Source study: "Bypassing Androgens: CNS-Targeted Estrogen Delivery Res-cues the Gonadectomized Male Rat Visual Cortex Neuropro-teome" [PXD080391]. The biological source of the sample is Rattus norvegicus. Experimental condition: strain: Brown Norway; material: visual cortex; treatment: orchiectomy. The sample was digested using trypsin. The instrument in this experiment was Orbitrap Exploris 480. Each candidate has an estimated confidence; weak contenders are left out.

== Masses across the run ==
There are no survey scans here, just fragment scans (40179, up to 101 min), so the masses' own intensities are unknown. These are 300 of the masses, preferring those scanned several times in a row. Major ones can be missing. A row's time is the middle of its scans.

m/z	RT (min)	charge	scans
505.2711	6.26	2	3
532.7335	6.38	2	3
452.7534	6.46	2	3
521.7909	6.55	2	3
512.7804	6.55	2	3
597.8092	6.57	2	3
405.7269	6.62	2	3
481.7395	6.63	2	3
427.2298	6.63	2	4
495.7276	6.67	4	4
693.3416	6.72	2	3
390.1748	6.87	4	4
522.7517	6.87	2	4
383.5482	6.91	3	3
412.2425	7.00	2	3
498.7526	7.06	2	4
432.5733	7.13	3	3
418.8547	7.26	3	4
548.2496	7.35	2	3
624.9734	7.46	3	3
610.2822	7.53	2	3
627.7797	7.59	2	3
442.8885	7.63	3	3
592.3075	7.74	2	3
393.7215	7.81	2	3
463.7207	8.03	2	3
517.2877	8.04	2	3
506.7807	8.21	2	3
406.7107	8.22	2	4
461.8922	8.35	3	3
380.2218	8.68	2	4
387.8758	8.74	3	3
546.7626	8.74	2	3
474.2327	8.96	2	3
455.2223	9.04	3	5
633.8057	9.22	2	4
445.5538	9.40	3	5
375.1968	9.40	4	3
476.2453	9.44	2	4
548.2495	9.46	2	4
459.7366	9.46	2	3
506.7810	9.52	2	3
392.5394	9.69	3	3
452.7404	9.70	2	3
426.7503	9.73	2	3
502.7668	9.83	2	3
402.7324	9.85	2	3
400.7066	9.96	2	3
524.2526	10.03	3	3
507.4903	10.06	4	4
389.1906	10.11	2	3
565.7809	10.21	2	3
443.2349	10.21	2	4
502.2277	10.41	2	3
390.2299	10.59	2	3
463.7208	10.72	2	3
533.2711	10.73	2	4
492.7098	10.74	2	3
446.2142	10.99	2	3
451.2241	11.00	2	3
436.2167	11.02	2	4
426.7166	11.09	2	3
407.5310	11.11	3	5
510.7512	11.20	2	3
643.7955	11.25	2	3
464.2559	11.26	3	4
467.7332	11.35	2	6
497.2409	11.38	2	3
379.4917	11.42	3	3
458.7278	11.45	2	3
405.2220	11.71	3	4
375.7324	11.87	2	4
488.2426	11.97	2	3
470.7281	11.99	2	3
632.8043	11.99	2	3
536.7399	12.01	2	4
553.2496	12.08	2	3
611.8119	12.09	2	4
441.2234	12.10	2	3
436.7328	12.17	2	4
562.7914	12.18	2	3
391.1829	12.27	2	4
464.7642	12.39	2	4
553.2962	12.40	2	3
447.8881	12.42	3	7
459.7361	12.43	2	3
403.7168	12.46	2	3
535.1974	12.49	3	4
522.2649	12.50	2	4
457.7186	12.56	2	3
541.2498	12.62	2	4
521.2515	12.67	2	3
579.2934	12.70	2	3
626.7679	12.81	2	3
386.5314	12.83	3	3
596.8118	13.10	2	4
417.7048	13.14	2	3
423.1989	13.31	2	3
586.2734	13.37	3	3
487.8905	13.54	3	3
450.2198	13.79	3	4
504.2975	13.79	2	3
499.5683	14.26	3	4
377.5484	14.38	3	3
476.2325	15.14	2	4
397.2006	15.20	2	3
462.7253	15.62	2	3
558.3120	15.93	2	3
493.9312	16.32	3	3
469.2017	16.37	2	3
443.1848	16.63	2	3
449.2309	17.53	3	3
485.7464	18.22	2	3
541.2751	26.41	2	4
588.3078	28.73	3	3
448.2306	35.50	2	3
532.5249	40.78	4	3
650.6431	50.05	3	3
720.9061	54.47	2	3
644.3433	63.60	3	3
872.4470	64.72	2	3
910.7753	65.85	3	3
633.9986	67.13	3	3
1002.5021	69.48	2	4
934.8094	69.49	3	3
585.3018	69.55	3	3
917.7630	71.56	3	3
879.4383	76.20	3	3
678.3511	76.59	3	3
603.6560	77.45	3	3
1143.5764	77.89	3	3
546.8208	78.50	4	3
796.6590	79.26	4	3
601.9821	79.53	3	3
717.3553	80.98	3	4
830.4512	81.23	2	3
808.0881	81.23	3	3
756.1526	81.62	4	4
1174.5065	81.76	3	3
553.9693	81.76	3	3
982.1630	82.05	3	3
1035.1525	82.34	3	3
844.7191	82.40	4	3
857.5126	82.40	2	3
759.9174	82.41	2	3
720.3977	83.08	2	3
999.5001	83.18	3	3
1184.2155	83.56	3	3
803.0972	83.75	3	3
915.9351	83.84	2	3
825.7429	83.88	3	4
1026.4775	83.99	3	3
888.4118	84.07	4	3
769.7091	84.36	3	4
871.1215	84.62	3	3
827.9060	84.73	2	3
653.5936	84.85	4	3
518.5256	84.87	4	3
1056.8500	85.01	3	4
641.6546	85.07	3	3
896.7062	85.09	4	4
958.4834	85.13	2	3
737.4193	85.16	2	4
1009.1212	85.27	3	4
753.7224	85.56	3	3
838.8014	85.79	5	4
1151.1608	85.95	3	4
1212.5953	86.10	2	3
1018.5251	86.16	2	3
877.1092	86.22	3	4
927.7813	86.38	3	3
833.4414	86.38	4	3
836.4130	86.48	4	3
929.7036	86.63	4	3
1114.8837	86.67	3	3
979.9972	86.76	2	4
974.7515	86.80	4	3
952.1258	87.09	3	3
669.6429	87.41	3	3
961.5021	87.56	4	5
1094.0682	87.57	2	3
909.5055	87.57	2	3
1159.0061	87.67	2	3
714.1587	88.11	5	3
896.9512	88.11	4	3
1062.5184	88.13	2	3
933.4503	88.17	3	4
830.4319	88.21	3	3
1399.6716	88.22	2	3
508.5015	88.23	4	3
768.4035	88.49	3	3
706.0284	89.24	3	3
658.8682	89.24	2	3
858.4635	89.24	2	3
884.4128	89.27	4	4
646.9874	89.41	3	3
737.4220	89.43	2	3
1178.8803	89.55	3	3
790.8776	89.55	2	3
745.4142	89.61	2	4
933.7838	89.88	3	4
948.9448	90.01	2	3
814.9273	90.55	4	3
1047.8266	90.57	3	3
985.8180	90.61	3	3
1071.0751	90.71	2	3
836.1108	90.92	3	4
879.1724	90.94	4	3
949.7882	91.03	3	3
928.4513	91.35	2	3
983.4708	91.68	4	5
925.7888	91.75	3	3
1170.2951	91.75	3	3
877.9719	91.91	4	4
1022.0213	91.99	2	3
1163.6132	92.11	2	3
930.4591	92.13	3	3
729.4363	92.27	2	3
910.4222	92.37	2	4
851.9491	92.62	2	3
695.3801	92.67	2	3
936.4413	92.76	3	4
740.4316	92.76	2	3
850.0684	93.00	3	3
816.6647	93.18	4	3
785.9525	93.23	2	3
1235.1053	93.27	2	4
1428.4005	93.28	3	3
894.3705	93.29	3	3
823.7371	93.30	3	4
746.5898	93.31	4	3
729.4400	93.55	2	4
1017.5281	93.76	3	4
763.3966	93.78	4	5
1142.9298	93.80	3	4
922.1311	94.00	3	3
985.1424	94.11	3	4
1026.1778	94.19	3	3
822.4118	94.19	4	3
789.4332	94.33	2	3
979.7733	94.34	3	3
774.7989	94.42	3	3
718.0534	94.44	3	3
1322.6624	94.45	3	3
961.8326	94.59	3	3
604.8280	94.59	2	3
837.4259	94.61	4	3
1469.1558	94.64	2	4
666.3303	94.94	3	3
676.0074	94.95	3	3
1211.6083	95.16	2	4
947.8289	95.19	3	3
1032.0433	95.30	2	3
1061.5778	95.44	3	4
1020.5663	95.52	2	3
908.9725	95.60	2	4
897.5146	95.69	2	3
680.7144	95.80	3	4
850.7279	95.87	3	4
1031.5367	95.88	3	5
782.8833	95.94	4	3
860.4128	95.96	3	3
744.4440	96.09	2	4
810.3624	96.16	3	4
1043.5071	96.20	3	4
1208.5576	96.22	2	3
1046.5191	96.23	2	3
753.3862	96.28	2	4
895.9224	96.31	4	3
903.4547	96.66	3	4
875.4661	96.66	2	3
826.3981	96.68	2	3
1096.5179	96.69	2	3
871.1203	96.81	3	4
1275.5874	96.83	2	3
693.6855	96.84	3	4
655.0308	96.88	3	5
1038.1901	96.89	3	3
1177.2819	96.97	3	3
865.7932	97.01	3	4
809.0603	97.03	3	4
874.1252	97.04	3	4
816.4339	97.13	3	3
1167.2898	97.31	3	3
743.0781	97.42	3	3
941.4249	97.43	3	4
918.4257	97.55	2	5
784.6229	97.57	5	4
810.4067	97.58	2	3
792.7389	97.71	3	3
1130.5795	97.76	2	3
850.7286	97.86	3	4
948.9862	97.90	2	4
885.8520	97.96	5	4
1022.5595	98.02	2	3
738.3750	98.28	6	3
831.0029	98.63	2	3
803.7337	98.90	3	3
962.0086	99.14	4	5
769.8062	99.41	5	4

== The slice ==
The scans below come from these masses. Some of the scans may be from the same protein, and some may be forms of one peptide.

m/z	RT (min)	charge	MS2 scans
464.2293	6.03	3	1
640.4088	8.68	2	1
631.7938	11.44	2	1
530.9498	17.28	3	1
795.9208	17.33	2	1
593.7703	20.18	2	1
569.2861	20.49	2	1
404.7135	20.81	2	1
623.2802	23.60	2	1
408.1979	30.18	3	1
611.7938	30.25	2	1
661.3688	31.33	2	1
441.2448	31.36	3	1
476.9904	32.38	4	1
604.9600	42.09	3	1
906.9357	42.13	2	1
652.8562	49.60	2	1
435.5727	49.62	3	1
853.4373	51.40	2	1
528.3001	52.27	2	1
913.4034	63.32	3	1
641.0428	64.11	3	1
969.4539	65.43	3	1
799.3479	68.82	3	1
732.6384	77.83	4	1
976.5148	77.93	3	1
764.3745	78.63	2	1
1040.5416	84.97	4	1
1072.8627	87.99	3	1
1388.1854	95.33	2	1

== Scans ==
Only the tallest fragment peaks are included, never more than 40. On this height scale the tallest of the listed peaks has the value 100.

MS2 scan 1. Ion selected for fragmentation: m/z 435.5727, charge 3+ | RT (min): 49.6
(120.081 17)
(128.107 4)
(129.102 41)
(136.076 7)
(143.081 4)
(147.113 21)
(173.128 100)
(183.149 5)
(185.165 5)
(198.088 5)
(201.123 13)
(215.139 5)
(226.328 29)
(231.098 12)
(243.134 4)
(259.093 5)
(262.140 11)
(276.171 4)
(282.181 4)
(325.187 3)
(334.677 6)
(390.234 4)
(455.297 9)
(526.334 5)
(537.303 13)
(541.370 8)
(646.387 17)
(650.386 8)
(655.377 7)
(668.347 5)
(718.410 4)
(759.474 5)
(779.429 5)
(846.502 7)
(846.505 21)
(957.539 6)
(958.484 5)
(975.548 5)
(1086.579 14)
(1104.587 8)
Fragment assignments: [(147.11, "y(1)"), (646.39, "y(5)"), (759.47, "y(6)"), (846.51, "y(7)"), (975.55, "y(8)"), (1104.59, "y(9)"), (201.12, "b(2)"), (129.10, "y(1)-H2O"), (957.54, "y(8)-H2O"), (1086.58, "y(9)-H2O"), (173.13, "a(2)"), (215.14, "internal IT"), (231.10, "internal EE-CO"), (243.13, "internal LE"), (259.09, "internal EE")]
Call: SLEESITRLEK - 0.99
Source protein: Paralemmin-1 (Palm, Q920Q0)
Likely interfering peptide: KVNLAELFKDK, charge 3, m/z 435.59; its peaks: y(2) 262.14, y(3) 390.23, b(4) 455.30, b(5) 526.33, y(4) 537.30, y(5) 650.39, b(6) 655.38, y(6) 779.43

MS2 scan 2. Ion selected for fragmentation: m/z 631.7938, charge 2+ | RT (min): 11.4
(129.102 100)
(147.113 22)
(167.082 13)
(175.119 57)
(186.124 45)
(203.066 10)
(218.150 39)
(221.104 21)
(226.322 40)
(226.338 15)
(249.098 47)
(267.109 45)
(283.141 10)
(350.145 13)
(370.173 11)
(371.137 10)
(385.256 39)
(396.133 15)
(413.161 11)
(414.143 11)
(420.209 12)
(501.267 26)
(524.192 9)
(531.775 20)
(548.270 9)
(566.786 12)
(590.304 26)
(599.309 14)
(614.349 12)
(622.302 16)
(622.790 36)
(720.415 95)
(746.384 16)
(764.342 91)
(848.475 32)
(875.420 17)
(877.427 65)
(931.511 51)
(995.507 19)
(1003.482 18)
Fragment assignments: [(175.12, "y(1)"), (746.38, "y(6)"), (875.42, "y(7)"), (1003.48, "y(8)"), (371.14, "b(3)-NH3"), (622.79, "prec-H2O++")]
Call: QMQEDEQKAR - 0.90
Source protein: Paralemmin-1 (Palm, Q920Q0)

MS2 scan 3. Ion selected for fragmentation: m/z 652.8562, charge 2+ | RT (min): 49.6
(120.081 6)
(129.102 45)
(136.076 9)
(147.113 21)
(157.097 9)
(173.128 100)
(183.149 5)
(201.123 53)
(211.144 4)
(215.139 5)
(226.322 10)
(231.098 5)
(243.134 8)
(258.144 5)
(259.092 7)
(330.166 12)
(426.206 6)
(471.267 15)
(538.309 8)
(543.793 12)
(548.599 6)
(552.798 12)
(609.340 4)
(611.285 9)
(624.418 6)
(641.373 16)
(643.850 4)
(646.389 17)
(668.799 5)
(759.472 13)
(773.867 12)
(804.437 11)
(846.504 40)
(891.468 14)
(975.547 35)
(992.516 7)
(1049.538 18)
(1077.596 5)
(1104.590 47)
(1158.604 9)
The same neutral mass as scan 1, at another charge and at about the same time. Recurring here: scan 1's b(2), y(1), y(5), y(6), y(7), y(8) and y(9).
Fragment assignments: [(147.11, "y(1)"), (646.39, "y(5)"), (759.47, "y(6)"), (846.50, "y(7)"), (975.55, "y(8)"), (1104.59, "y(9)"), (552.80, "y(9)++"), (609.34, "y(10)++"), (201.12, "b(2)"), (330.17, "b(3)"), (1158.60, "b(10)"), (129.10, "y(1)-H2O"), (258.14, "y(2)-H2O"), (543.79, "y(9)-H2O++"), (173.13, "a(2)"), (643.85, "prec-H2O++"), (215.14, "internal IT"), (231.10, "internal EE-CO"), (243.13, "internal LE"), (259.09, "internal EE")]
Call: SLEESITRLEK - 0.99
Source protein: Paralemmin-1 (Palm, Q920Q0)

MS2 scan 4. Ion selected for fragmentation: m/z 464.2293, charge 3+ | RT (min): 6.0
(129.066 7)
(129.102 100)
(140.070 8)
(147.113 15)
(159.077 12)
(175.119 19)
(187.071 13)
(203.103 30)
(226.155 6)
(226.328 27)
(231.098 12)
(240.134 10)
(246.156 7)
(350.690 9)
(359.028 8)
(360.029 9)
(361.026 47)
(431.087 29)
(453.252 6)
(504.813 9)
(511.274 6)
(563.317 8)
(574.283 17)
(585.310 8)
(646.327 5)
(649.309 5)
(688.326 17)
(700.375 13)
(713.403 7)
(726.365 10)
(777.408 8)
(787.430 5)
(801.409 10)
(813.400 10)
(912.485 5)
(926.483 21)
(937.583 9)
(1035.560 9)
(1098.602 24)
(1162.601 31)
Fragment assignments: [(175.12, "y(1)"), (246.16, "y(2)"), (240.13, "b(2)-NH3")]
Call: KQMQEDEQKAR - 0.60 or another sequence or form - 0.40
Source protein: Paralemmin-1 (Palm, Q920Q0), if the peptide is right

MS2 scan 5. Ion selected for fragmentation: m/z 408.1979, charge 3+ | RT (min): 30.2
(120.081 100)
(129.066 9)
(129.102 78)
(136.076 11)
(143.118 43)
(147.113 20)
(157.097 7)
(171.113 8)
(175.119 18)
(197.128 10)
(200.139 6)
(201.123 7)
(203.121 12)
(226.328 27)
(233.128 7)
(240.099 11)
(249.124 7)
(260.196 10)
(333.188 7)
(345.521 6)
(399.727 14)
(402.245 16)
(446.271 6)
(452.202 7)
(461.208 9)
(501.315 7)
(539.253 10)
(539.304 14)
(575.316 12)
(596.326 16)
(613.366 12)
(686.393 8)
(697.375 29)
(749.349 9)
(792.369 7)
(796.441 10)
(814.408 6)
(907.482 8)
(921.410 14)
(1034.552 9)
Fragment assignments: [(147.11, "y(1)"), (260.20, "y(2)"), (749.35, "y(6)"), (129.10, "y(1)-H2O"), (203.12, "a(2)")]
Call: MVDKMDQDLK - 0.90
Source protein: Synaptosomal-associated protein 29 (Snap29, F7FPA1)

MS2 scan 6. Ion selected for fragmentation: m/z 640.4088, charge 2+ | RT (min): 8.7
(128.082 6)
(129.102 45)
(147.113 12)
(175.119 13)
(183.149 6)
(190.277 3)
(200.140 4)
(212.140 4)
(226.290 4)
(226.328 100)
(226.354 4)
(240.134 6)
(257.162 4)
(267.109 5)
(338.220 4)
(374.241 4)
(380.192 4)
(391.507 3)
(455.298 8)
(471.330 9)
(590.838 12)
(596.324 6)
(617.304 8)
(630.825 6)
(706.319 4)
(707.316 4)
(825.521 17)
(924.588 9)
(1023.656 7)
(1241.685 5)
Fragment assignments: [(147.11, "y(1)"), (471.33, "y(4)"), (825.52, "y(7)"), (924.59, "y(8)"), (1023.66, "y(9)"), (257.16, "b(2)"), (455.30, "b(4)"), (129.10, "y(1)-H2O"), (240.13, "b(2)-NH3"), (338.22, "b(3)-H2O")]
Call: KQVVPEKPVKK - 0.99
Source protein: Activated RNA polymerase II transcriptional coactivator p15 (Sub1, Q63396)

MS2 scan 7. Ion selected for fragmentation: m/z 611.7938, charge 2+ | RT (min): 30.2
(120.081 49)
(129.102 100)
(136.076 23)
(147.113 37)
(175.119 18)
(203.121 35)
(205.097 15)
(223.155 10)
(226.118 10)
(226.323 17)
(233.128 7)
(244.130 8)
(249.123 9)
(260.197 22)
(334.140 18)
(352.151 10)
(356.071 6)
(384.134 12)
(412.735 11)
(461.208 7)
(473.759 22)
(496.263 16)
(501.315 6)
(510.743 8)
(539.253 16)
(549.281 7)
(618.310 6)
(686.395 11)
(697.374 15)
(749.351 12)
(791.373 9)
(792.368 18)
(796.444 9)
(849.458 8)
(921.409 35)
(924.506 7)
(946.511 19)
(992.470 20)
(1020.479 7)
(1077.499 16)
Same neutral mass as scan 5, in a different charge state and at about the same time. Recurring here: scan 5's y(1), y(2) and y(6).
Fragment assignments: [(147.11, "y(1)"), (260.20, "y(2)"), (618.31, "y(5)"), (749.35, "y(6)"), (992.47, "y(8)"), (129.10, "y(1)-H2O"), (203.12, "a(2)")]
Call: MVDKMDQDLK - 0.99
Source protein: Synaptosomal-associated protein 29 (Snap29, F7FPA1)
Likely interfering peptide: FGVEQDRMDK, charge 2, m/z 612.79; its peaks: b(2) 205.10, y(4) 549.28, y(6) 792.37, y(7) 921.41, y(8) 1020.48, y(9) 1077.50

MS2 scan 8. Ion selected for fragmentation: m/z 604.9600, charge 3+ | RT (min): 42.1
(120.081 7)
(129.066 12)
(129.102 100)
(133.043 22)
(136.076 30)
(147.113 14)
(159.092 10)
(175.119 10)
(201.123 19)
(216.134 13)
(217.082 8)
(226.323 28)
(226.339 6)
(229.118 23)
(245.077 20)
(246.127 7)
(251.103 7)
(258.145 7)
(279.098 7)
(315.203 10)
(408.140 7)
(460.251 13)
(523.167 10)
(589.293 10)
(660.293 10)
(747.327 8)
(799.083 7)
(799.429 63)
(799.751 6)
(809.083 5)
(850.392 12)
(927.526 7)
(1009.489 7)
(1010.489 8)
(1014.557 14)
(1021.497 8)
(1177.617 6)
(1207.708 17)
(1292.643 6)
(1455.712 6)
Fragment assignments: [(147.11, "y(1)"), (460.25, "y(4)"), (589.29, "y(5)"), (799.43, "y(7)"), (927.53, "y(8)"), (1014.56, "y(9)"), (1177.62, "y(10)"), (1292.64, "y(11)"), (1455.71, "y(12)"), (850.39, "y(14)++"), (229.12, "b(2)"), (129.10, "y(1)-H2O"), (258.15, "y(2)-NH3"), (201.12, "a(2)"), (408.14, "internal DEY"), (523.17, "internal DEYD"), (136.08, "imm. Y")]
Call: IDEYDYSKPIEGQQK - 0.99
Source protein: Succinate dehydrogenase [ubiquinone] flavoprotein subunit, mitochondrial (Sdha, Q920L2)

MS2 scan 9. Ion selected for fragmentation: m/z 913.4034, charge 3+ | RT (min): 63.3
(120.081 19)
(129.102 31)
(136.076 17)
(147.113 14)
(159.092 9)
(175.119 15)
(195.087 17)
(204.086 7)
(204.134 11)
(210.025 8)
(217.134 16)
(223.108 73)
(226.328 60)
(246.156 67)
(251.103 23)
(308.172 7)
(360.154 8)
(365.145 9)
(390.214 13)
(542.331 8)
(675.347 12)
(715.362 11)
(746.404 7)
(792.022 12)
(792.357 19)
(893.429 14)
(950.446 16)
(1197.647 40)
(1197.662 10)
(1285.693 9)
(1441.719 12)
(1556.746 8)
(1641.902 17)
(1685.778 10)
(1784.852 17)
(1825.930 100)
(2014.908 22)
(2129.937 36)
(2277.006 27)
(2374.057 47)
Fragment assignments: [(175.12, "y(1)"), (246.16, "y(2)"), (1197.65, "y(10)"), (1441.72, "y(12)"), (1556.75, "y(13)"), (1685.78, "y(14)"), (1784.85, "y(15)"), (950.45, "y(16)++"), (2014.91, "y(17)"), (2129.94, "y(18)"), (2277.01, "y(19)"), (2374.06, "y(20)"), (792.02, "y(20)+++"), (251.10, "b(2)"), (365.15, "b(3)"), (223.11, "a(2)"), (360.15, "internal PFD"), (120.08, "imm. F"), (136.08, "imm. Y"), (159.09, "imm. W"), (792.36, "y(20)+++ isotope")]
Call: SYNPFDDDVEDEDTRPAPWKDAR - 0.99
Source protein: Synaptosomal-associated protein 29 (Snap29, F7FPA1)

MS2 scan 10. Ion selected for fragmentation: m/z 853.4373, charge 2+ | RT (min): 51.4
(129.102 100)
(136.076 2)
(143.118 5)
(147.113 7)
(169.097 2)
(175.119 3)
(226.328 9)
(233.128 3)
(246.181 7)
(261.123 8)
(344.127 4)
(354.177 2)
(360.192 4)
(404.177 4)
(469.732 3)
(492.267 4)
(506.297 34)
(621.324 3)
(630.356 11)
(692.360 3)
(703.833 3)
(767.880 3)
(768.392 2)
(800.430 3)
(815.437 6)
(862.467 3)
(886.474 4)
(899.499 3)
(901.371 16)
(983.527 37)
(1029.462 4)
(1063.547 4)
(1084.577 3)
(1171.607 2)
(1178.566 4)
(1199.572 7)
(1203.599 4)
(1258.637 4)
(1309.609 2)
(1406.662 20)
Fragment assignments: [(147.11, "y(1)"), (246.18, "y(2)"), (506.30, "y(4)"), (621.32, "y(5)"), (692.36, "y(6)"), (862.47, "y(8)"), (1063.55, "y(10)"), (1178.57, "y(11)"), (1309.61, "y(12)"), (1406.66, "y(13)"), (703.83, "y(13)++"), (767.88, "y(14)++"), (1199.57, "b(12)"), (129.10, "y(1)-H2O"), (143.12, "a(2)"), (344.13, "internal PMD"), (360.19, "internal PYV"), (136.08, "imm. Y")]
Call: GLKPMDSNGLADPYVK as its M+1 isotope - 0.90
Source protein: Rabphilin-3A (Rph3a, P47709)
Likely interfering peptide: SSGATPVSGPPPPAVSSTPAGQPTAVSR, charge 3, m/z 854.11; its peaks: y(1) 175.12, b(5) 404.18, y(6) 630.36, y(8) 815.44, y(9) 886.47, y(10) 983.53, y(11) 1084.58, y(12) 1171.61, b(14) 1203.60, y(13) 1258.64

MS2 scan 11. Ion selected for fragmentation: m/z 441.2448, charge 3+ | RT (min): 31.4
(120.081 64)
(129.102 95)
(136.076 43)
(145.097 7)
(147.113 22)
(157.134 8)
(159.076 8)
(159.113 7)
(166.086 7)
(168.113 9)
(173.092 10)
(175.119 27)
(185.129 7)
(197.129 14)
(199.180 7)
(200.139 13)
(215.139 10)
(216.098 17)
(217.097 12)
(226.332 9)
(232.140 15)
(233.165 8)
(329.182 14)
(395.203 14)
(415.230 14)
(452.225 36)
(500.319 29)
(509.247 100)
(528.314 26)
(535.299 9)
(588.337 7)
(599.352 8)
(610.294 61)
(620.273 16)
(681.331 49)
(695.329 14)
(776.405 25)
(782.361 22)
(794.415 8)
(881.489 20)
Fragment assignments: [(175.12, "y(1)"), (232.14, "y(2)"), (395.20, "y(3)"), (452.23, "y(4)"), (509.25, "y(5)"), (610.29, "y(6)"), (681.33, "y(7)"), (794.42, "y(8)"), (200.14, "b(2)"), (415.23, "b(4)"), (528.31, "b(5)"), (776.41, "y(8)-H2O"), (500.32, "a(5)"), (145.10, "internal AT-CO"), (157.13, "internal IA-CO"), (159.08, "internal TG"), (173.09, "internal AT"), (185.13, "internal IA"), (197.13, "internal TI-H2O"), (215.14, "internal TI"), (216.10, "internal NT"), (329.18, "internal NTI"), (136.08, "imm. Y")]
Call: AKNTIIATGGYGR - 0.99
Source protein: Succinate dehydrogenase [ubiquinone] flavoprotein subunit, mitochondrial (Sdha, Q920L2)

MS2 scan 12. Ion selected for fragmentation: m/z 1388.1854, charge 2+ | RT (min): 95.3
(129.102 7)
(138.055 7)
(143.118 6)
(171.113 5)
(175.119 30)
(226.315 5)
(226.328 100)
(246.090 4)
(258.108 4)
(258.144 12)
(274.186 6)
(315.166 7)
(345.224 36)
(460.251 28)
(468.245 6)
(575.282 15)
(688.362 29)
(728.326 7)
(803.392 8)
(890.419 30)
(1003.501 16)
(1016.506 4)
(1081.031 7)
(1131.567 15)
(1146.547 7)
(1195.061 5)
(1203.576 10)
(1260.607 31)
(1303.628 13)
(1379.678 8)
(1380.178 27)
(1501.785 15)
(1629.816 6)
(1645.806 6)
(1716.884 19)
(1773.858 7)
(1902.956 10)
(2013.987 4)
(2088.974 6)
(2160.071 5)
Fragment assignments: [(175.12, "y(1)"), (274.19, "y(2)"), (345.22, "y(3)"), (460.25, "y(4)"), (575.28, "y(5)"), (688.36, "y(6)"), (803.39, "y(7)"), (890.42, "y(8)"), (1003.50, "y(9)"), (1131.57, "y(10)"), (1260.61, "y(11)"), (1501.79, "y(13)"), (1716.88, "y(15)"), (1902.96, "y(16)"), (2160.07, "y(18)"), (171.11, "b(2)"), (258.14, "b(3)"), (2013.99, "y(17)-NH3"), (468.25, "b(5)-NH3"), (728.33, "b(7)-NH3"), (143.12, "a(2)"), (1379.68, "prec-NH3++"), (246.09, "internal NM"), (258.11, "internal EQ"), (315.17, "internal SLN")]
Call: GISLNMEQWSQLKEQISDIDDAVR - 0.99
Source protein: Activated RNA polymerase II transcriptional coactivator p15 (Sub1, Q63396)

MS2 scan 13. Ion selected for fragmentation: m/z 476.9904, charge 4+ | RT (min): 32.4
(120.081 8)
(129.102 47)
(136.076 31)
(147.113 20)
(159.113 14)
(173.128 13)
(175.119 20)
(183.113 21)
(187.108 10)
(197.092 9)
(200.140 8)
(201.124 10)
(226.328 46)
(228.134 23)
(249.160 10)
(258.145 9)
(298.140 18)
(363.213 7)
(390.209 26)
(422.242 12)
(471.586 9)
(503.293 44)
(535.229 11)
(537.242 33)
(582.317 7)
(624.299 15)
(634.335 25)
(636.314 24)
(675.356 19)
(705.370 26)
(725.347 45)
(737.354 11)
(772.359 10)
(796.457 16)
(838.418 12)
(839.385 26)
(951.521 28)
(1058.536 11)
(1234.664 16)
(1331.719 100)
Fragment assignments: [(175.12, "y(1)"), (535.23, "y(4)"), (737.35, "b(7)"), (1058.54, "b(10)")]
Call: NKEPNPGHLAIAQC(cam)EAR - 0.90
Source protein: NAD-dependent protein deacylase sirtuin-5, mitochondrial (Sirt5, Q68FX9)
Likely interfering peptide: KKIEPEAMLQSR, charge 3, m/z 477.27; its peaks: y(3) 390.21, y(4) 503.29, y(5) 634.34, y(6) 705.37, b(7) 796.46

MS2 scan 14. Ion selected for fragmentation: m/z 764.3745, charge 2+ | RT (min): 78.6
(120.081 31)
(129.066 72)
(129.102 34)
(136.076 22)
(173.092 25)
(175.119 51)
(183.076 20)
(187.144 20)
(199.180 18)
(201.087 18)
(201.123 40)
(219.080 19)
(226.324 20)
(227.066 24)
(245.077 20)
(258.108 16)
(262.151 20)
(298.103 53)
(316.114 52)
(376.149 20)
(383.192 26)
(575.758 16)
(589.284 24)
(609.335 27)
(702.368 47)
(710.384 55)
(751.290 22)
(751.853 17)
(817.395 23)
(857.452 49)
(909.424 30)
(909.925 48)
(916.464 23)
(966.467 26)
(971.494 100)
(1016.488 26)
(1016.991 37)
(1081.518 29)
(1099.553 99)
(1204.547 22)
Fragment assignments: [(175.12, "y(1)"), (262.15, "y(2)"), (609.34, "y(5)"), (710.38, "y(6)"), (857.45, "y(7)"), (971.49, "y(8)"), (1099.55, "y(9)"), (201.09, "b(2)"), (316.11, "b(3)"), (183.08, "b(2)-H2O"), (298.10, "b(3)-H2O"), (173.09, "a(2)"), (201.12, "internal IS"), (120.08, "imm. F")]
Call: EADIQNFTSFISR - 0.99
Source protein: Enoyl-CoA delta isomerase 1, mitochondrial (Eci1, P23965)

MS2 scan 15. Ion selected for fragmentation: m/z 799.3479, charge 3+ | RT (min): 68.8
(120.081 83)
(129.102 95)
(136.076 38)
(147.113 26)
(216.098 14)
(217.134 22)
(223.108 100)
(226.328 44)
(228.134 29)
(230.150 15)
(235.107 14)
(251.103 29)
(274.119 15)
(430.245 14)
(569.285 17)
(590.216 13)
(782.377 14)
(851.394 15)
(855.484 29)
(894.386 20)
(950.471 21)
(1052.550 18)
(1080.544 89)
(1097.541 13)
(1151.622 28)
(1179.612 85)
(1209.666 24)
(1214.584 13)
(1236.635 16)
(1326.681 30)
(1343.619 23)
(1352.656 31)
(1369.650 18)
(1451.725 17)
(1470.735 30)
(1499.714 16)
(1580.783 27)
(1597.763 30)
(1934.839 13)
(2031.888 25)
Against scan 9, this peptide measures about 342.17 Da lighter. Recurring here: that scan's b(2). Shifted by that mass: scan 9's y(10) to 855.48 (y(7) here), y(13) to 1214.58 (y(10) here), y(14) to 1343.62 (y(11) here), y(19) to 1934.84 (y(16) here), y(20) to 2031.89 (y(17) here).
Fragment assignments: [(147.11, "y(1)"), (430.25, "y(3)"), (855.48, "y(7)"), (1214.58, "y(10)"), (1343.62, "y(11)"), (894.39, "y(15)++"), (1934.84, "y(16)"), (2031.89, "y(17)"), (251.10, "b(2)"), (129.10, "y(1)-H2O"), (223.11, "a(2)"), (120.08, "imm. F"), (136.08, "imm. Y")]
Call: SYNPFDDDVEDEDTRPAPWK - 0.90
Source protein: Synaptosomal-associated protein 29 (Snap29, F7FPA1)

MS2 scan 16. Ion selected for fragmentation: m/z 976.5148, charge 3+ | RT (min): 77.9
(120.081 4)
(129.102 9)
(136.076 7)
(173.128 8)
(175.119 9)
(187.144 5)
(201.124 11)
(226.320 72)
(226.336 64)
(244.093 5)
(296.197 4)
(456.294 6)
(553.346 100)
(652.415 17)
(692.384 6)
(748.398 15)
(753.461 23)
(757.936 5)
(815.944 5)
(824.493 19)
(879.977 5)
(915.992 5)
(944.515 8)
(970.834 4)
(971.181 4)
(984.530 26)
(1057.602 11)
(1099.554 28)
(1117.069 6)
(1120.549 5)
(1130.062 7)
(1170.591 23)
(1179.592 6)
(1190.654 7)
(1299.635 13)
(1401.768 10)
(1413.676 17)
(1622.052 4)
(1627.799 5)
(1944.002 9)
Fragment assignments: [(175.12, "y(1)"), (456.29, "y(4)"), (553.35, "y(5)"), (652.42, "y(6)"), (753.46, "y(7)"), (824.49, "y(8)"), (984.53, "y(9)"), (1099.55, "y(10)"), (1170.59, "y(11)"), (1299.64, "y(12)"), (1413.68, "y(13)"), (1627.80, "y(15)"), (201.12, "b(2)"), (748.40, "b(6)"), (944.52, "b(8)"), (1057.60, "b(9)"), (1401.77, "b(12)"), (757.94, "b(13)++"), (1944.00, "b(17)"), (296.20, "b(3)-H2O"), (692.38, "b(12)-H2O++"), (1130.06, "b(20)-NH3++"), (1179.59, "b(21)-NH3++"), (173.13, "a(2)"), (970.83, "prec-NH3+++"), (244.09, "internal NE"), (136.08, "imm. Y")]
Call: VTLDYRPVIDKTLNEADC(cam)ATVPPAIR - 0.99
Source protein: Succinate dehydrogenase [ubiquinone] flavoprotein subunit, mitochondrial (Sdha, Q920L2)

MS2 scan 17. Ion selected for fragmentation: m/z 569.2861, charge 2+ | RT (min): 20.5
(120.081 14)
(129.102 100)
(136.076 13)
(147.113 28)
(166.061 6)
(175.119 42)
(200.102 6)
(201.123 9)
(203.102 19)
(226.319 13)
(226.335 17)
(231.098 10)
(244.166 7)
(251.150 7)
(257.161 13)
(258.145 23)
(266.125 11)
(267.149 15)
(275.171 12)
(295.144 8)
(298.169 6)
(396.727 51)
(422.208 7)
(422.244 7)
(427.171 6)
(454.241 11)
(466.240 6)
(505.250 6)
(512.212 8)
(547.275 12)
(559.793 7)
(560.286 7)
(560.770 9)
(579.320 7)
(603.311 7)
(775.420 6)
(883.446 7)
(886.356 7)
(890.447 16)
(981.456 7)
Fragment assignments: [(175.12, "y(1)"), (466.24, "y(3)"), (579.32, "y(4)"), (396.73, "y(6)++"), (454.24, "y(7)++"), (231.10, "b(2)"), (775.42, "y(6)-NH3"), (890.45, "y(7)-NH3"), (203.10, "a(2)"), (560.29, "prec-H2O++"), (560.77, "prec-NH3++"), (136.08, "imm. Y")]
Call: TEDGRIYQR - 0.99
Source protein: Succinate dehydrogenase [ubiquinone] flavoprotein subunit, mitochondrial (Sdha, Q920L2)

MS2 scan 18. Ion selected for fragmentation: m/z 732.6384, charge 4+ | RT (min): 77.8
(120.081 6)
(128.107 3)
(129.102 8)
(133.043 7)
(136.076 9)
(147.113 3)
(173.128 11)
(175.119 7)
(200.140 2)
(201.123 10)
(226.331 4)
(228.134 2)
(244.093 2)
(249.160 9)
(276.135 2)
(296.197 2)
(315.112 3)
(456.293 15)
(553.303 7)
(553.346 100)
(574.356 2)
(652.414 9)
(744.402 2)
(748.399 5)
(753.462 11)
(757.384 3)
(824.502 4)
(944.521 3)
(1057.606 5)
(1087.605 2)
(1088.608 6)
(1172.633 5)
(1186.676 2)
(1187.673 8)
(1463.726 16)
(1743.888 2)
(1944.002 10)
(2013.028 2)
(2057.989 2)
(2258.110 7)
Same neutral mass as scan 16, in a different charge state and at about the same time. Shared peaks include that scan's b(9), b(17), y(1), y(4), y(5), y(6), y(7) and y(8).
Fragment assignments: [(175.12, "y(1)"), (456.29, "y(4)"), (553.35, "y(5)"), (652.41, "y(6)"), (753.46, "y(7)"), (824.50, "y(8)"), (201.12, "b(2)"), (748.40, "b(6)"), (944.52, "b(8)"), (1057.61, "b(9)"), (1172.63, "b(10)"), (1944.00, "b(17)"), (296.20, "b(3)-H2O"), (2258.11, "b(20)-H2O"), (173.13, "a(2)"), (200.14, "internal LN-CO"), (228.13, "internal LN"), (244.09, "internal NE"), (133.04, "imm. C(cam)"), (136.08, "imm. Y")]
Call: VTLDYRPVIDKTLNEADC(cam)ATVPPAIR - 0.90
Source protein: Succinate dehydrogenase [ubiquinone] flavoprotein subunit, mitochondrial (Sdha, Q920L2)

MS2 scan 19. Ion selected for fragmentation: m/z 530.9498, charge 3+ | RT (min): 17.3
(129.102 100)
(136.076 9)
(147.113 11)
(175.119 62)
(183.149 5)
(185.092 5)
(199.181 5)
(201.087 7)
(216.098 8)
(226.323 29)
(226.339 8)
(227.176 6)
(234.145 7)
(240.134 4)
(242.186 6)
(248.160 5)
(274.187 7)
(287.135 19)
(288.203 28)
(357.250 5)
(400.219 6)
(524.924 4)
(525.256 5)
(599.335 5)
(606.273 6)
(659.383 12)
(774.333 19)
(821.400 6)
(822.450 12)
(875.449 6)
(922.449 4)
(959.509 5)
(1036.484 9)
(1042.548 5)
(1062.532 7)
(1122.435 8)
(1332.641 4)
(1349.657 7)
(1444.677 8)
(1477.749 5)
Fragment assignments: [(147.11, "y(1)"), (234.15, "y(2)"), (606.27, "y(5)"), (821.40, "y(7)"), (922.45, "y(8)"), (1036.48, "y(9)"), (1349.66, "y(12)"), (1477.75, "y(13)"), (242.19, "b(2)"), (129.10, "y(1)-H2O")]
Call: LKEAINTSKDQESK - 0.90
Source protein: Synaptosomal-associated protein 29 (Snap29, F7FPA1)

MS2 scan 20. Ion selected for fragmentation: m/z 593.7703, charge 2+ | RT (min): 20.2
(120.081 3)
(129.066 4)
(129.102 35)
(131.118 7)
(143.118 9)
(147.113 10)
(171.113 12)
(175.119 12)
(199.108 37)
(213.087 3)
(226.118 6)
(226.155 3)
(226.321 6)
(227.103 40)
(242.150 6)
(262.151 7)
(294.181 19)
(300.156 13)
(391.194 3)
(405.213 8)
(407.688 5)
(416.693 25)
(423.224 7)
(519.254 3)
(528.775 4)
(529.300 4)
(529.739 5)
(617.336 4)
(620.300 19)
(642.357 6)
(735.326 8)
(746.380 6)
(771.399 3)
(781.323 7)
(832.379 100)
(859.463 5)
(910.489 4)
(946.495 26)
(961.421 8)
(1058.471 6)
Fragment assignments: [(175.12, "y(1)"), (262.15, "y(2)"), (391.19, "y(3)"), (519.25, "y(4)"), (620.30, "y(5)"), (735.33, "y(6)"), (832.38, "y(7)"), (416.69, "y(7)++"), (961.42, "y(8)"), (1058.47, "y(9)"), (529.74, "y(9)++"), (129.07, "b(2)"), (226.12, "b(3)"), (407.69, "y(7)-H2O++"), (199.11, "internal PE-CO"), (213.09, "internal PD"), (227.10, "internal PE")]
Call: GAPEPDTQESR - 0.99
Source protein: NAD-dependent protein deacylase sirtuin-5, mitochondrial (Sirt5, Q68FX9)

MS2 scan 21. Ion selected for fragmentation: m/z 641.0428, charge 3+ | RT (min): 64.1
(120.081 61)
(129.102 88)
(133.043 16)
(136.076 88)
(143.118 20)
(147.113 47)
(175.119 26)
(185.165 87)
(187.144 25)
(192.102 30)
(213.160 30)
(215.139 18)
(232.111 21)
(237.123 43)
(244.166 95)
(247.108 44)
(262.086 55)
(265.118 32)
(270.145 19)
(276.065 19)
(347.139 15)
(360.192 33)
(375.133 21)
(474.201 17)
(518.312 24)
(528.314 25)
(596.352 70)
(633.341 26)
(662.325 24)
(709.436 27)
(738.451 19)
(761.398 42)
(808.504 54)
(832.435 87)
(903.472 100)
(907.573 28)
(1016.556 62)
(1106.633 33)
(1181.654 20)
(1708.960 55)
Fragment assignments: [(147.11, "y(1)"), (528.31, "y(5)"), (738.45, "y(7)"), (1106.63, "y(10)"), (1708.96, "y(16)"), (213.16, "b(2)"), (129.10, "y(1)-H2O"), (185.17, "a(2)")]
Call: VLSSTTLLPRDPLPQGVK - 0.90
Source protein: Paralemmin-1 (Palm, Q920Q0)

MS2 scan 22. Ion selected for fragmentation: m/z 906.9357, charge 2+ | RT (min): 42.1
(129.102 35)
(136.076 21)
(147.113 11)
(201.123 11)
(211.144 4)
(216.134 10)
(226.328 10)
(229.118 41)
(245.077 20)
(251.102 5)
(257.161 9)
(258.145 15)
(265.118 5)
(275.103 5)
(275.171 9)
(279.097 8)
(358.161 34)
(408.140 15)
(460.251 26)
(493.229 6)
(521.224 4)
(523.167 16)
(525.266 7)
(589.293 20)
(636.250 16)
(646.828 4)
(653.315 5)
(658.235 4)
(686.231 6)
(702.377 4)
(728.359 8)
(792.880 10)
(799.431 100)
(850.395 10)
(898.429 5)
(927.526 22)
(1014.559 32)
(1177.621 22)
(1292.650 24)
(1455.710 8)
The same neutral mass as scan 8, in a different charge state and at about the same time. Shared peaks include scan 8's y(5), y(7), y(8), y(9), y(10), y(11), y(12) and y(14)++.
Fragment assignments: [(147.11, "y(1)"), (275.17, "y(2)"), (460.25, "y(4)"), (589.29, "y(5)"), (702.38, "y(6)"), (799.43, "y(7)"), (927.53, "y(8)"), (1014.56, "y(9)"), (1177.62, "y(10)"), (1292.65, "y(11)"), (646.83, "y(11)++"), (1455.71, "y(12)"), (728.36, "y(12)++"), (792.88, "y(13)++"), (850.40, "y(14)++"), (229.12, "b(2)"), (358.16, "b(3)"), (521.22, "b(4)"), (636.25, "b(5)"), (129.10, "y(1)-H2O"), (257.16, "y(2)-H2O"), (258.15, "y(2)-NH3"), (201.12, "a(2)"), (493.23, "a(4)"), (898.43, "prec-NH3++"), (211.14, "internal PI"), (216.13, "internal SK"), (245.08, "internal DE"), (251.10, "internal YS"), (279.10, "internal YD"), (408.14, "internal DEY"), (523.17, "internal DEYD"), (525.27, "internal PIEGQ"), (136.08, "imm. Y")]
Call: IDEYDYSKPIEGQQK - 0.99
Source protein: Succinate dehydrogenase [ubiquinone] flavoprotein subunit, mitochondrial (Sdha, Q920L2)

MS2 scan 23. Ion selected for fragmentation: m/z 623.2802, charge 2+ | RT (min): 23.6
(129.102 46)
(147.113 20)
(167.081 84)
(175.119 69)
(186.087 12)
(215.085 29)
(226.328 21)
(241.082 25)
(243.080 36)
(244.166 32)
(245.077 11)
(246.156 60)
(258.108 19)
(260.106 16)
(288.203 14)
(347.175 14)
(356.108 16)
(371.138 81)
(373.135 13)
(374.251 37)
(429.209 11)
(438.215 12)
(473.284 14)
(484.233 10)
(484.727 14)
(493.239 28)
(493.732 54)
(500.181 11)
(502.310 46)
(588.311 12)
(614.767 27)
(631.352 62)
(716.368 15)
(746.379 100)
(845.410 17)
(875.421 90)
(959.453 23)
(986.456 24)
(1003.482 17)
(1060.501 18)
Compared with scan 2, this peptide measures about 17.03 Da lighter. Shared peaks include that scan's y(1), y(6), y(7) and y(8).
Fragment assignments: [(175.12, "y(1)"), (246.16, "y(2)"), (374.25, "y(3)"), (502.31, "y(4)"), (631.35, "y(5)"), (746.38, "y(6)"), (875.42, "y(7)"), (438.22, "y(7)++"), (1003.48, "y(8)"), (243.08, "b(2)"), (371.14, "b(3)"), (500.18, "b(4)"), (429.21, "y(7)-H2O++"), (986.46, "y(8)-NH3"), (493.24, "y(8)-H2O++"), (493.73, "y(8)-NH3++"), (215.09, "a(2)"), (614.77, "prec-NH3++"), (245.08, "internal ED"), (258.11, "internal QE"), (260.11, "internal MQ"), (373.14, "internal QED")]
Call: (pyro)-QMQEDEQKAR - 0.99
Source protein: Paralemmin-1 (Palm, Q920Q0)

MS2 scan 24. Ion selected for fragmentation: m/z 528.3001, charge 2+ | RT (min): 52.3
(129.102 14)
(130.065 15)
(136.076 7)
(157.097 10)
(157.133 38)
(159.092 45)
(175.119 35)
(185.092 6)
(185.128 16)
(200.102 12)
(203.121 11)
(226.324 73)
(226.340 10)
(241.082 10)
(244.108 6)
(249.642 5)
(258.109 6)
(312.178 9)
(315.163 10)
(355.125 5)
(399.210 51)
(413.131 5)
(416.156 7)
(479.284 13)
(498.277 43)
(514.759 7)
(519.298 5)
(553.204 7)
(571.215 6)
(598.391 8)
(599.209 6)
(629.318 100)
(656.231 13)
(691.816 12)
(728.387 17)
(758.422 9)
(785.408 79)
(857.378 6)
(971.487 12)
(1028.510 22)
Fragment assignments: [(598.39, "y(6)"), (758.42, "y(7)"), (185.09, "b(2)"), (129.10, "y(1)-H2O"), (157.10, "a(2)"), (519.30, "prec-H2O++")]
Call: SPIC(cam)PALLGK - 0.80 or another sequence or form - 0.20
Source protein: NAD-dependent protein deacylase sirtuin-5, mitochondrial (Sirt5, Q68FX9), if the peptide is right

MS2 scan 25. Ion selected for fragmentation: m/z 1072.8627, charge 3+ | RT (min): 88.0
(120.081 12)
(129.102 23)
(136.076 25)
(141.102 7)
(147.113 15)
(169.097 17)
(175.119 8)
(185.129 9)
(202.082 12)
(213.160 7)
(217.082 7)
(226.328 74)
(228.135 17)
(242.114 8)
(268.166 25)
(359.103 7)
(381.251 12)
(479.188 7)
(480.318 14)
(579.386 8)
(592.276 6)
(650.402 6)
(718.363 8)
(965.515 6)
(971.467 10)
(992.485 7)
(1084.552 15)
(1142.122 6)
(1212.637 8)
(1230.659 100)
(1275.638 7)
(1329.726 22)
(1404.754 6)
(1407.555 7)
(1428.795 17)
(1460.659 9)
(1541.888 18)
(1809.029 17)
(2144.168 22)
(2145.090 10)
Fragment assignments: [(147.11, "y(1)"), (718.36, "y(6)"), (1230.66, "y(11)"), (1329.73, "y(12)"), (1428.80, "y(13)"), (1541.89, "y(14)"), (1809.03, "y(17)"), (228.14, "b(2)"), (592.28, "b(5)"), (1407.56, "b(11)"), (129.10, "y(1)-H2O"), (141.10, "internal PA-CO"), (169.10, "internal PA"), (202.08, "internal NS"), (213.16, "internal VI"), (217.08, "internal DT"), (268.17, "internal PAV"), (381.25, "internal PAVI"), (479.19, "internal NSNY"), (480.32, "internal PAVIV"), (579.39, "internal PAVIVV"), (120.08, "imm. F"), (136.08, "imm. Y")]
Call: INSNYEFC(cam)DTYPAVIVVPTSVKDDDLLK as its M+1 isotope - 0.90
Source protein: phosphatidylinositol-3,5-bisphosphate 3-phosphatase (Mtmr1, A0A8I5Y1D5)

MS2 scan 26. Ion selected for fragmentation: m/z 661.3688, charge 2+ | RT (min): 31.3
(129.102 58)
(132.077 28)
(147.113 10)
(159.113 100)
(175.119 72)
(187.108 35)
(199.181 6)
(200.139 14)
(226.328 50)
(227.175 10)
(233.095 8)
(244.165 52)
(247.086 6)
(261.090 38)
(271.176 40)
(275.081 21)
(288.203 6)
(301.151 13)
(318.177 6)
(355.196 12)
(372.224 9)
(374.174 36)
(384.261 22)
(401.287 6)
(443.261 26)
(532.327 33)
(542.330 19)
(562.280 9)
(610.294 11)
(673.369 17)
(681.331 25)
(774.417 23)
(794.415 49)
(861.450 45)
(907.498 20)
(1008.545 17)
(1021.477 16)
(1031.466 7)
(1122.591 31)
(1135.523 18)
Same neutral mass as scan 11, in a different charge state and at about the same time. Shared peaks include that scan's b(2), y(1), y(6), y(7) and y(8).
Fragment assignments: [(175.12, "y(1)"), (610.29, "y(6)"), (681.33, "y(7)"), (794.42, "y(8)"), (907.50, "y(9)"), (1008.55, "y(10)"), (1122.59, "y(11)"), (200.14, "b(2)")]
Call: AKNTIIATGGYGR - 0.90
Source protein: Succinate dehydrogenase [ubiquinone] flavoprotein subunit, mitochondrial (Sdha, Q920L2)
Likely interfering peptide: SVNC(cam)STMVAQPK, charge 2, m/z 661.32; its peaks: y(1) 147.11, b(2) 187.11, y(2) 244.17, b(3) 301.15, y(3) 372.22, y(4) 443.26, y(5) 542.33, y(6) 673.37, y(7) 774.42, y(8) 861.45, y(9) 1021.48, y(10) 1135.52

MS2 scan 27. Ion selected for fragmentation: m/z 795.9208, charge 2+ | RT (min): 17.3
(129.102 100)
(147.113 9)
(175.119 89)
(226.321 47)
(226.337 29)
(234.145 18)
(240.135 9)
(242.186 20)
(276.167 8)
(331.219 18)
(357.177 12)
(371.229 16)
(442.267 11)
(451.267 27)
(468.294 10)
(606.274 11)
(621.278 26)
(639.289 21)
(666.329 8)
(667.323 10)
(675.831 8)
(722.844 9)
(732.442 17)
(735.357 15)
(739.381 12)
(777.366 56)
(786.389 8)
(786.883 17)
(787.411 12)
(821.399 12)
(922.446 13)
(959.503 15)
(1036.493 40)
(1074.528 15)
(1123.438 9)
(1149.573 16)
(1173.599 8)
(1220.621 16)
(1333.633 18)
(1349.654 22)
Same neutral mass as scan 19, at another charge and at about the same time. The peaks in common include that scan's b(2), y(1), y(2), y(5), y(7), y(8), y(9) and y(12).
Fragment assignments: [(147.11, "y(1)"), (234.15, "y(2)"), (606.27, "y(5)"), (821.40, "y(7)"), (922.45, "y(8)"), (1036.49, "y(9)"), (1149.57, "y(10)"), (1220.62, "y(11)"), (1349.65, "y(12)"), (739.38, "y(13)++"), (242.19, "b(2)"), (371.23, "b(3)"), (442.27, "b(4)"), (129.10, "y(1)-H2O"), (666.33, "y(12)-H2O++"), (787.41, "prec-NH3++")]
Call: LKEAINTSKDQESK - 0.99
Source protein: Synaptosomal-associated protein 29 (Snap29, F7FPA1)
Likely interfering peptide: KQC(cam)VDHYNEIKR, charge 2, m/z 795.39; its peaks: y(1) 175.12, y(7) 959.50, y(8) 1074.53, y(9) 1173.60, y(10) 1333.63

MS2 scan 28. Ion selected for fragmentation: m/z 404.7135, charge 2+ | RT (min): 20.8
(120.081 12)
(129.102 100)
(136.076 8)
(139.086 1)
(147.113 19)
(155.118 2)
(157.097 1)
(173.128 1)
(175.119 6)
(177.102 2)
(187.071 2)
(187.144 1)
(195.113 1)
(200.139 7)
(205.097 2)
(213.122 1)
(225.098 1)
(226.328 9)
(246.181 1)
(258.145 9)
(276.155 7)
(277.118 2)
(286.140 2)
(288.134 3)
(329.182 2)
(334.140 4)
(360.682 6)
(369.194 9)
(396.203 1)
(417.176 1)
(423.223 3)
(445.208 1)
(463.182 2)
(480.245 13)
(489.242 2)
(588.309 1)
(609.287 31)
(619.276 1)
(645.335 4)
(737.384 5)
Fragment assignments: [(147.11, "y(1)"), (276.16, "y(2)"), (423.22, "y(3)"), (609.29, "y(5)"), (737.38, "y(6)"), (369.19, "y(6)++"), (200.14, "b(2)"), (129.10, "y(1)-H2O"), (258.15, "y(2)-H2O"), (360.68, "y(6)-NH3++"), (396.20, "prec-NH3++"), (334.14, "internal ADF"), (463.18, "internal ADFE"), (120.08, "imm. F")]
Call: AKADFEK - 0.98
Source protein: RCG62461 (rCG_62461, A6J6F6)

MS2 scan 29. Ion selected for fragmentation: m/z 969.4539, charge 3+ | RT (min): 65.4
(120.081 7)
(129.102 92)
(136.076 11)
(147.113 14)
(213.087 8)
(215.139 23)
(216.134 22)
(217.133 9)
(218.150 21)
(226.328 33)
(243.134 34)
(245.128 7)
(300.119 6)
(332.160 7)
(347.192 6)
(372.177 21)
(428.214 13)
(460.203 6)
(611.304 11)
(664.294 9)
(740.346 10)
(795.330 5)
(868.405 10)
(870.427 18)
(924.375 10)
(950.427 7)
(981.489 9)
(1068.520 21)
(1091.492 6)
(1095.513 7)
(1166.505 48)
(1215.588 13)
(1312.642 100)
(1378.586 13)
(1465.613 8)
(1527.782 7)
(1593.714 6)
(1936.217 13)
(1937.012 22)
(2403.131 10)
Fragment assignments: [(147.11, "y(1)"), (218.15, "y(2)"), (347.19, "y(3)"), (611.30, "y(5)"), (740.35, "y(6)"), (868.41, "y(7)"), (981.49, "y(8)"), (1068.52, "y(9)"), (1215.59, "y(10)"), (1312.64, "y(11)"), (1527.78, "y(13)"), (870.43, "y(15)++"), (2403.13, "y(21)"), (243.13, "b(2)"), (372.18, "b(3)"), (950.43, "b(8)"), (1166.51, "b(10)"), (1378.59, "b(12)"), (1465.61, "b(13)"), (1593.71, "b(14)"), (129.10, "y(1)-H2O"), (215.14, "a(2)"), (213.09, "internal DP"), (216.13, "internal SK"), (217.13, "internal PF-CO"), (245.13, "internal PF"), (300.12, "internal PDS"), (332.16, "internal PFS"), (428.21, "internal PDSK"), (460.20, "internal KDTD"), (120.08, "imm. F"), (136.08, "imm. Y")]
Call: LEEMGFKDTDPDSKPFSLQETYEAK as its M+1 isotope - 0.90
Source protein: Septin-11 (Septin11, B3GNI6)

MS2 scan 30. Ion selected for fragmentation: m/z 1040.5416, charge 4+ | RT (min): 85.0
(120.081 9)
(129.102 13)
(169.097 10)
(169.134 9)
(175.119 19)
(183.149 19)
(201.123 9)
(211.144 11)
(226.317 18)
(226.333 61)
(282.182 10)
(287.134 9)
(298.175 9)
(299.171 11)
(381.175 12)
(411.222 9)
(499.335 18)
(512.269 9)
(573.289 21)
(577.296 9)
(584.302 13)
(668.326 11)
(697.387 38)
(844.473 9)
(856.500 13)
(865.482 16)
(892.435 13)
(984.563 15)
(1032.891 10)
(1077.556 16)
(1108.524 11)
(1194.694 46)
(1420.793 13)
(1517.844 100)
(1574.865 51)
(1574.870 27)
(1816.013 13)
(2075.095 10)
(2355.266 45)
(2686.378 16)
Fragment assignments: no ion series assigned
Call: no peptide assigned

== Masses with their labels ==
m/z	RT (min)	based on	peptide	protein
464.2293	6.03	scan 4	KQMQEDEQKAR (uncertain)	Palm, if the peptide is right
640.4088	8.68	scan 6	KQVVPEKPVKK	Sub1
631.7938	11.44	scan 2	QMQEDEQKAR	Palm
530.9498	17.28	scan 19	LKEAINTSKDQESK	Snap29
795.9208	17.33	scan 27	LKEAINTSKDQESK	Snap29
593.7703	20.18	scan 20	GAPEPDTQESR	Sirt5
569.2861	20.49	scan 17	TEDGRIYQR	Sdha
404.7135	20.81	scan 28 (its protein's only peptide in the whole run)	AKADFEK	RCG62461 (A6J6F6) (rests on one peptide)
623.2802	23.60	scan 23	(pyro)-QMQEDEQKAR	Palm
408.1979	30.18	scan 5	MVDKMDQDLK	Snap29
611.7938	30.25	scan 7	MVDKMDQDLK	Snap29
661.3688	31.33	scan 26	AKNTIIATGGYGR	Sdha
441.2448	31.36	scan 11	AKNTIIATGGYGR	Sdha
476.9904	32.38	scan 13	NKEPNPGHLAIAQC(cam)EAR	Sirt5
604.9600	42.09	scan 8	IDEYDYSKPIEGQQK	Sdha
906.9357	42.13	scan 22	IDEYDYSKPIEGQQK	Sdha
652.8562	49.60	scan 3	SLEESITRLEK	Palm
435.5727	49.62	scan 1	SLEESITRLEK	Palm
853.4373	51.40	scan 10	GLKPMDSNGLADPYVK as its M+1 isotope	Rph3a
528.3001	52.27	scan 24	SPIC(cam)PALLGK (uncertain)	Sirt5, if the peptide is right
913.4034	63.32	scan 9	SYNPFDDDVEDEDTRPAPWKDAR	Snap29
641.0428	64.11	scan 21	VLSSTTLLPRDPLPQGVK	Palm
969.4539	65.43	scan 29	LEEMGFKDTDPDSKPFSLQETYEAK as its M+1 isotope	Septin11
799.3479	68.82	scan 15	SYNPFDDDVEDEDTRPAPWK	Snap29
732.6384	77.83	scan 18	VTLDYRPVIDKTLNEADC(cam)ATVPPAIR	Sdha
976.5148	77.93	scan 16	VTLDYRPVIDKTLNEADC(cam)ATVPPAIR	Sdha
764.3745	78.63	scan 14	EADIQNFTSFISR	Eci1
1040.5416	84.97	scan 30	unknown	-
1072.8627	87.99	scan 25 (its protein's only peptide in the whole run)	INSNYEFC(cam)DTYPAVIVVPTSVKDDDLLK as its M+1 isotope	Mtmr1 (rests on one peptide)
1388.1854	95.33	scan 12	GISLNMEQWSQLKEQISDIDDAVR	Sub1

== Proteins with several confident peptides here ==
- Scans 1, 2, 3, 21 and 23: 3 peptides of Paralemmin-1 (Palm, Q920Q0). These scans cover residues 73-93 and 186-203 of its 383 residues. Scan 4 may belong here too.
- Scans 5, 7, 9, 15, 19 and 27: 4 peptides of Synaptosomal-associated protein 29 (Snap29, F7FPA1). These scans cover residues 7-29, 94-103 and 147-160 of its 258 residues.
- Scans 6 and 12: 2 peptides of Activated RNA polymerase II transcriptional coactivator p15 (Sub1, Q63396). These scans cover residues 29-39 and 102-125 of its 127 residues.
- Scans 8, 11, 16, 17, 18, 22 and 26: 4 peptides of Succinate dehydrogenase [ubiquinone] flavoprotein subunit, mitochondrial (Sdha, Q920L2). These scans cover residues 155-163, 241-253, 593-607 and 629-654 of its 656 residues.
- Scans 13 and 20: 2 peptides of NAD-dependent protein deacylase sirtuin-5, mitochondrial (Sirt5, Q68FX9). These scans cover residues 111-127 and 188-198 of its 310 residues. Scan 24 may belong here too.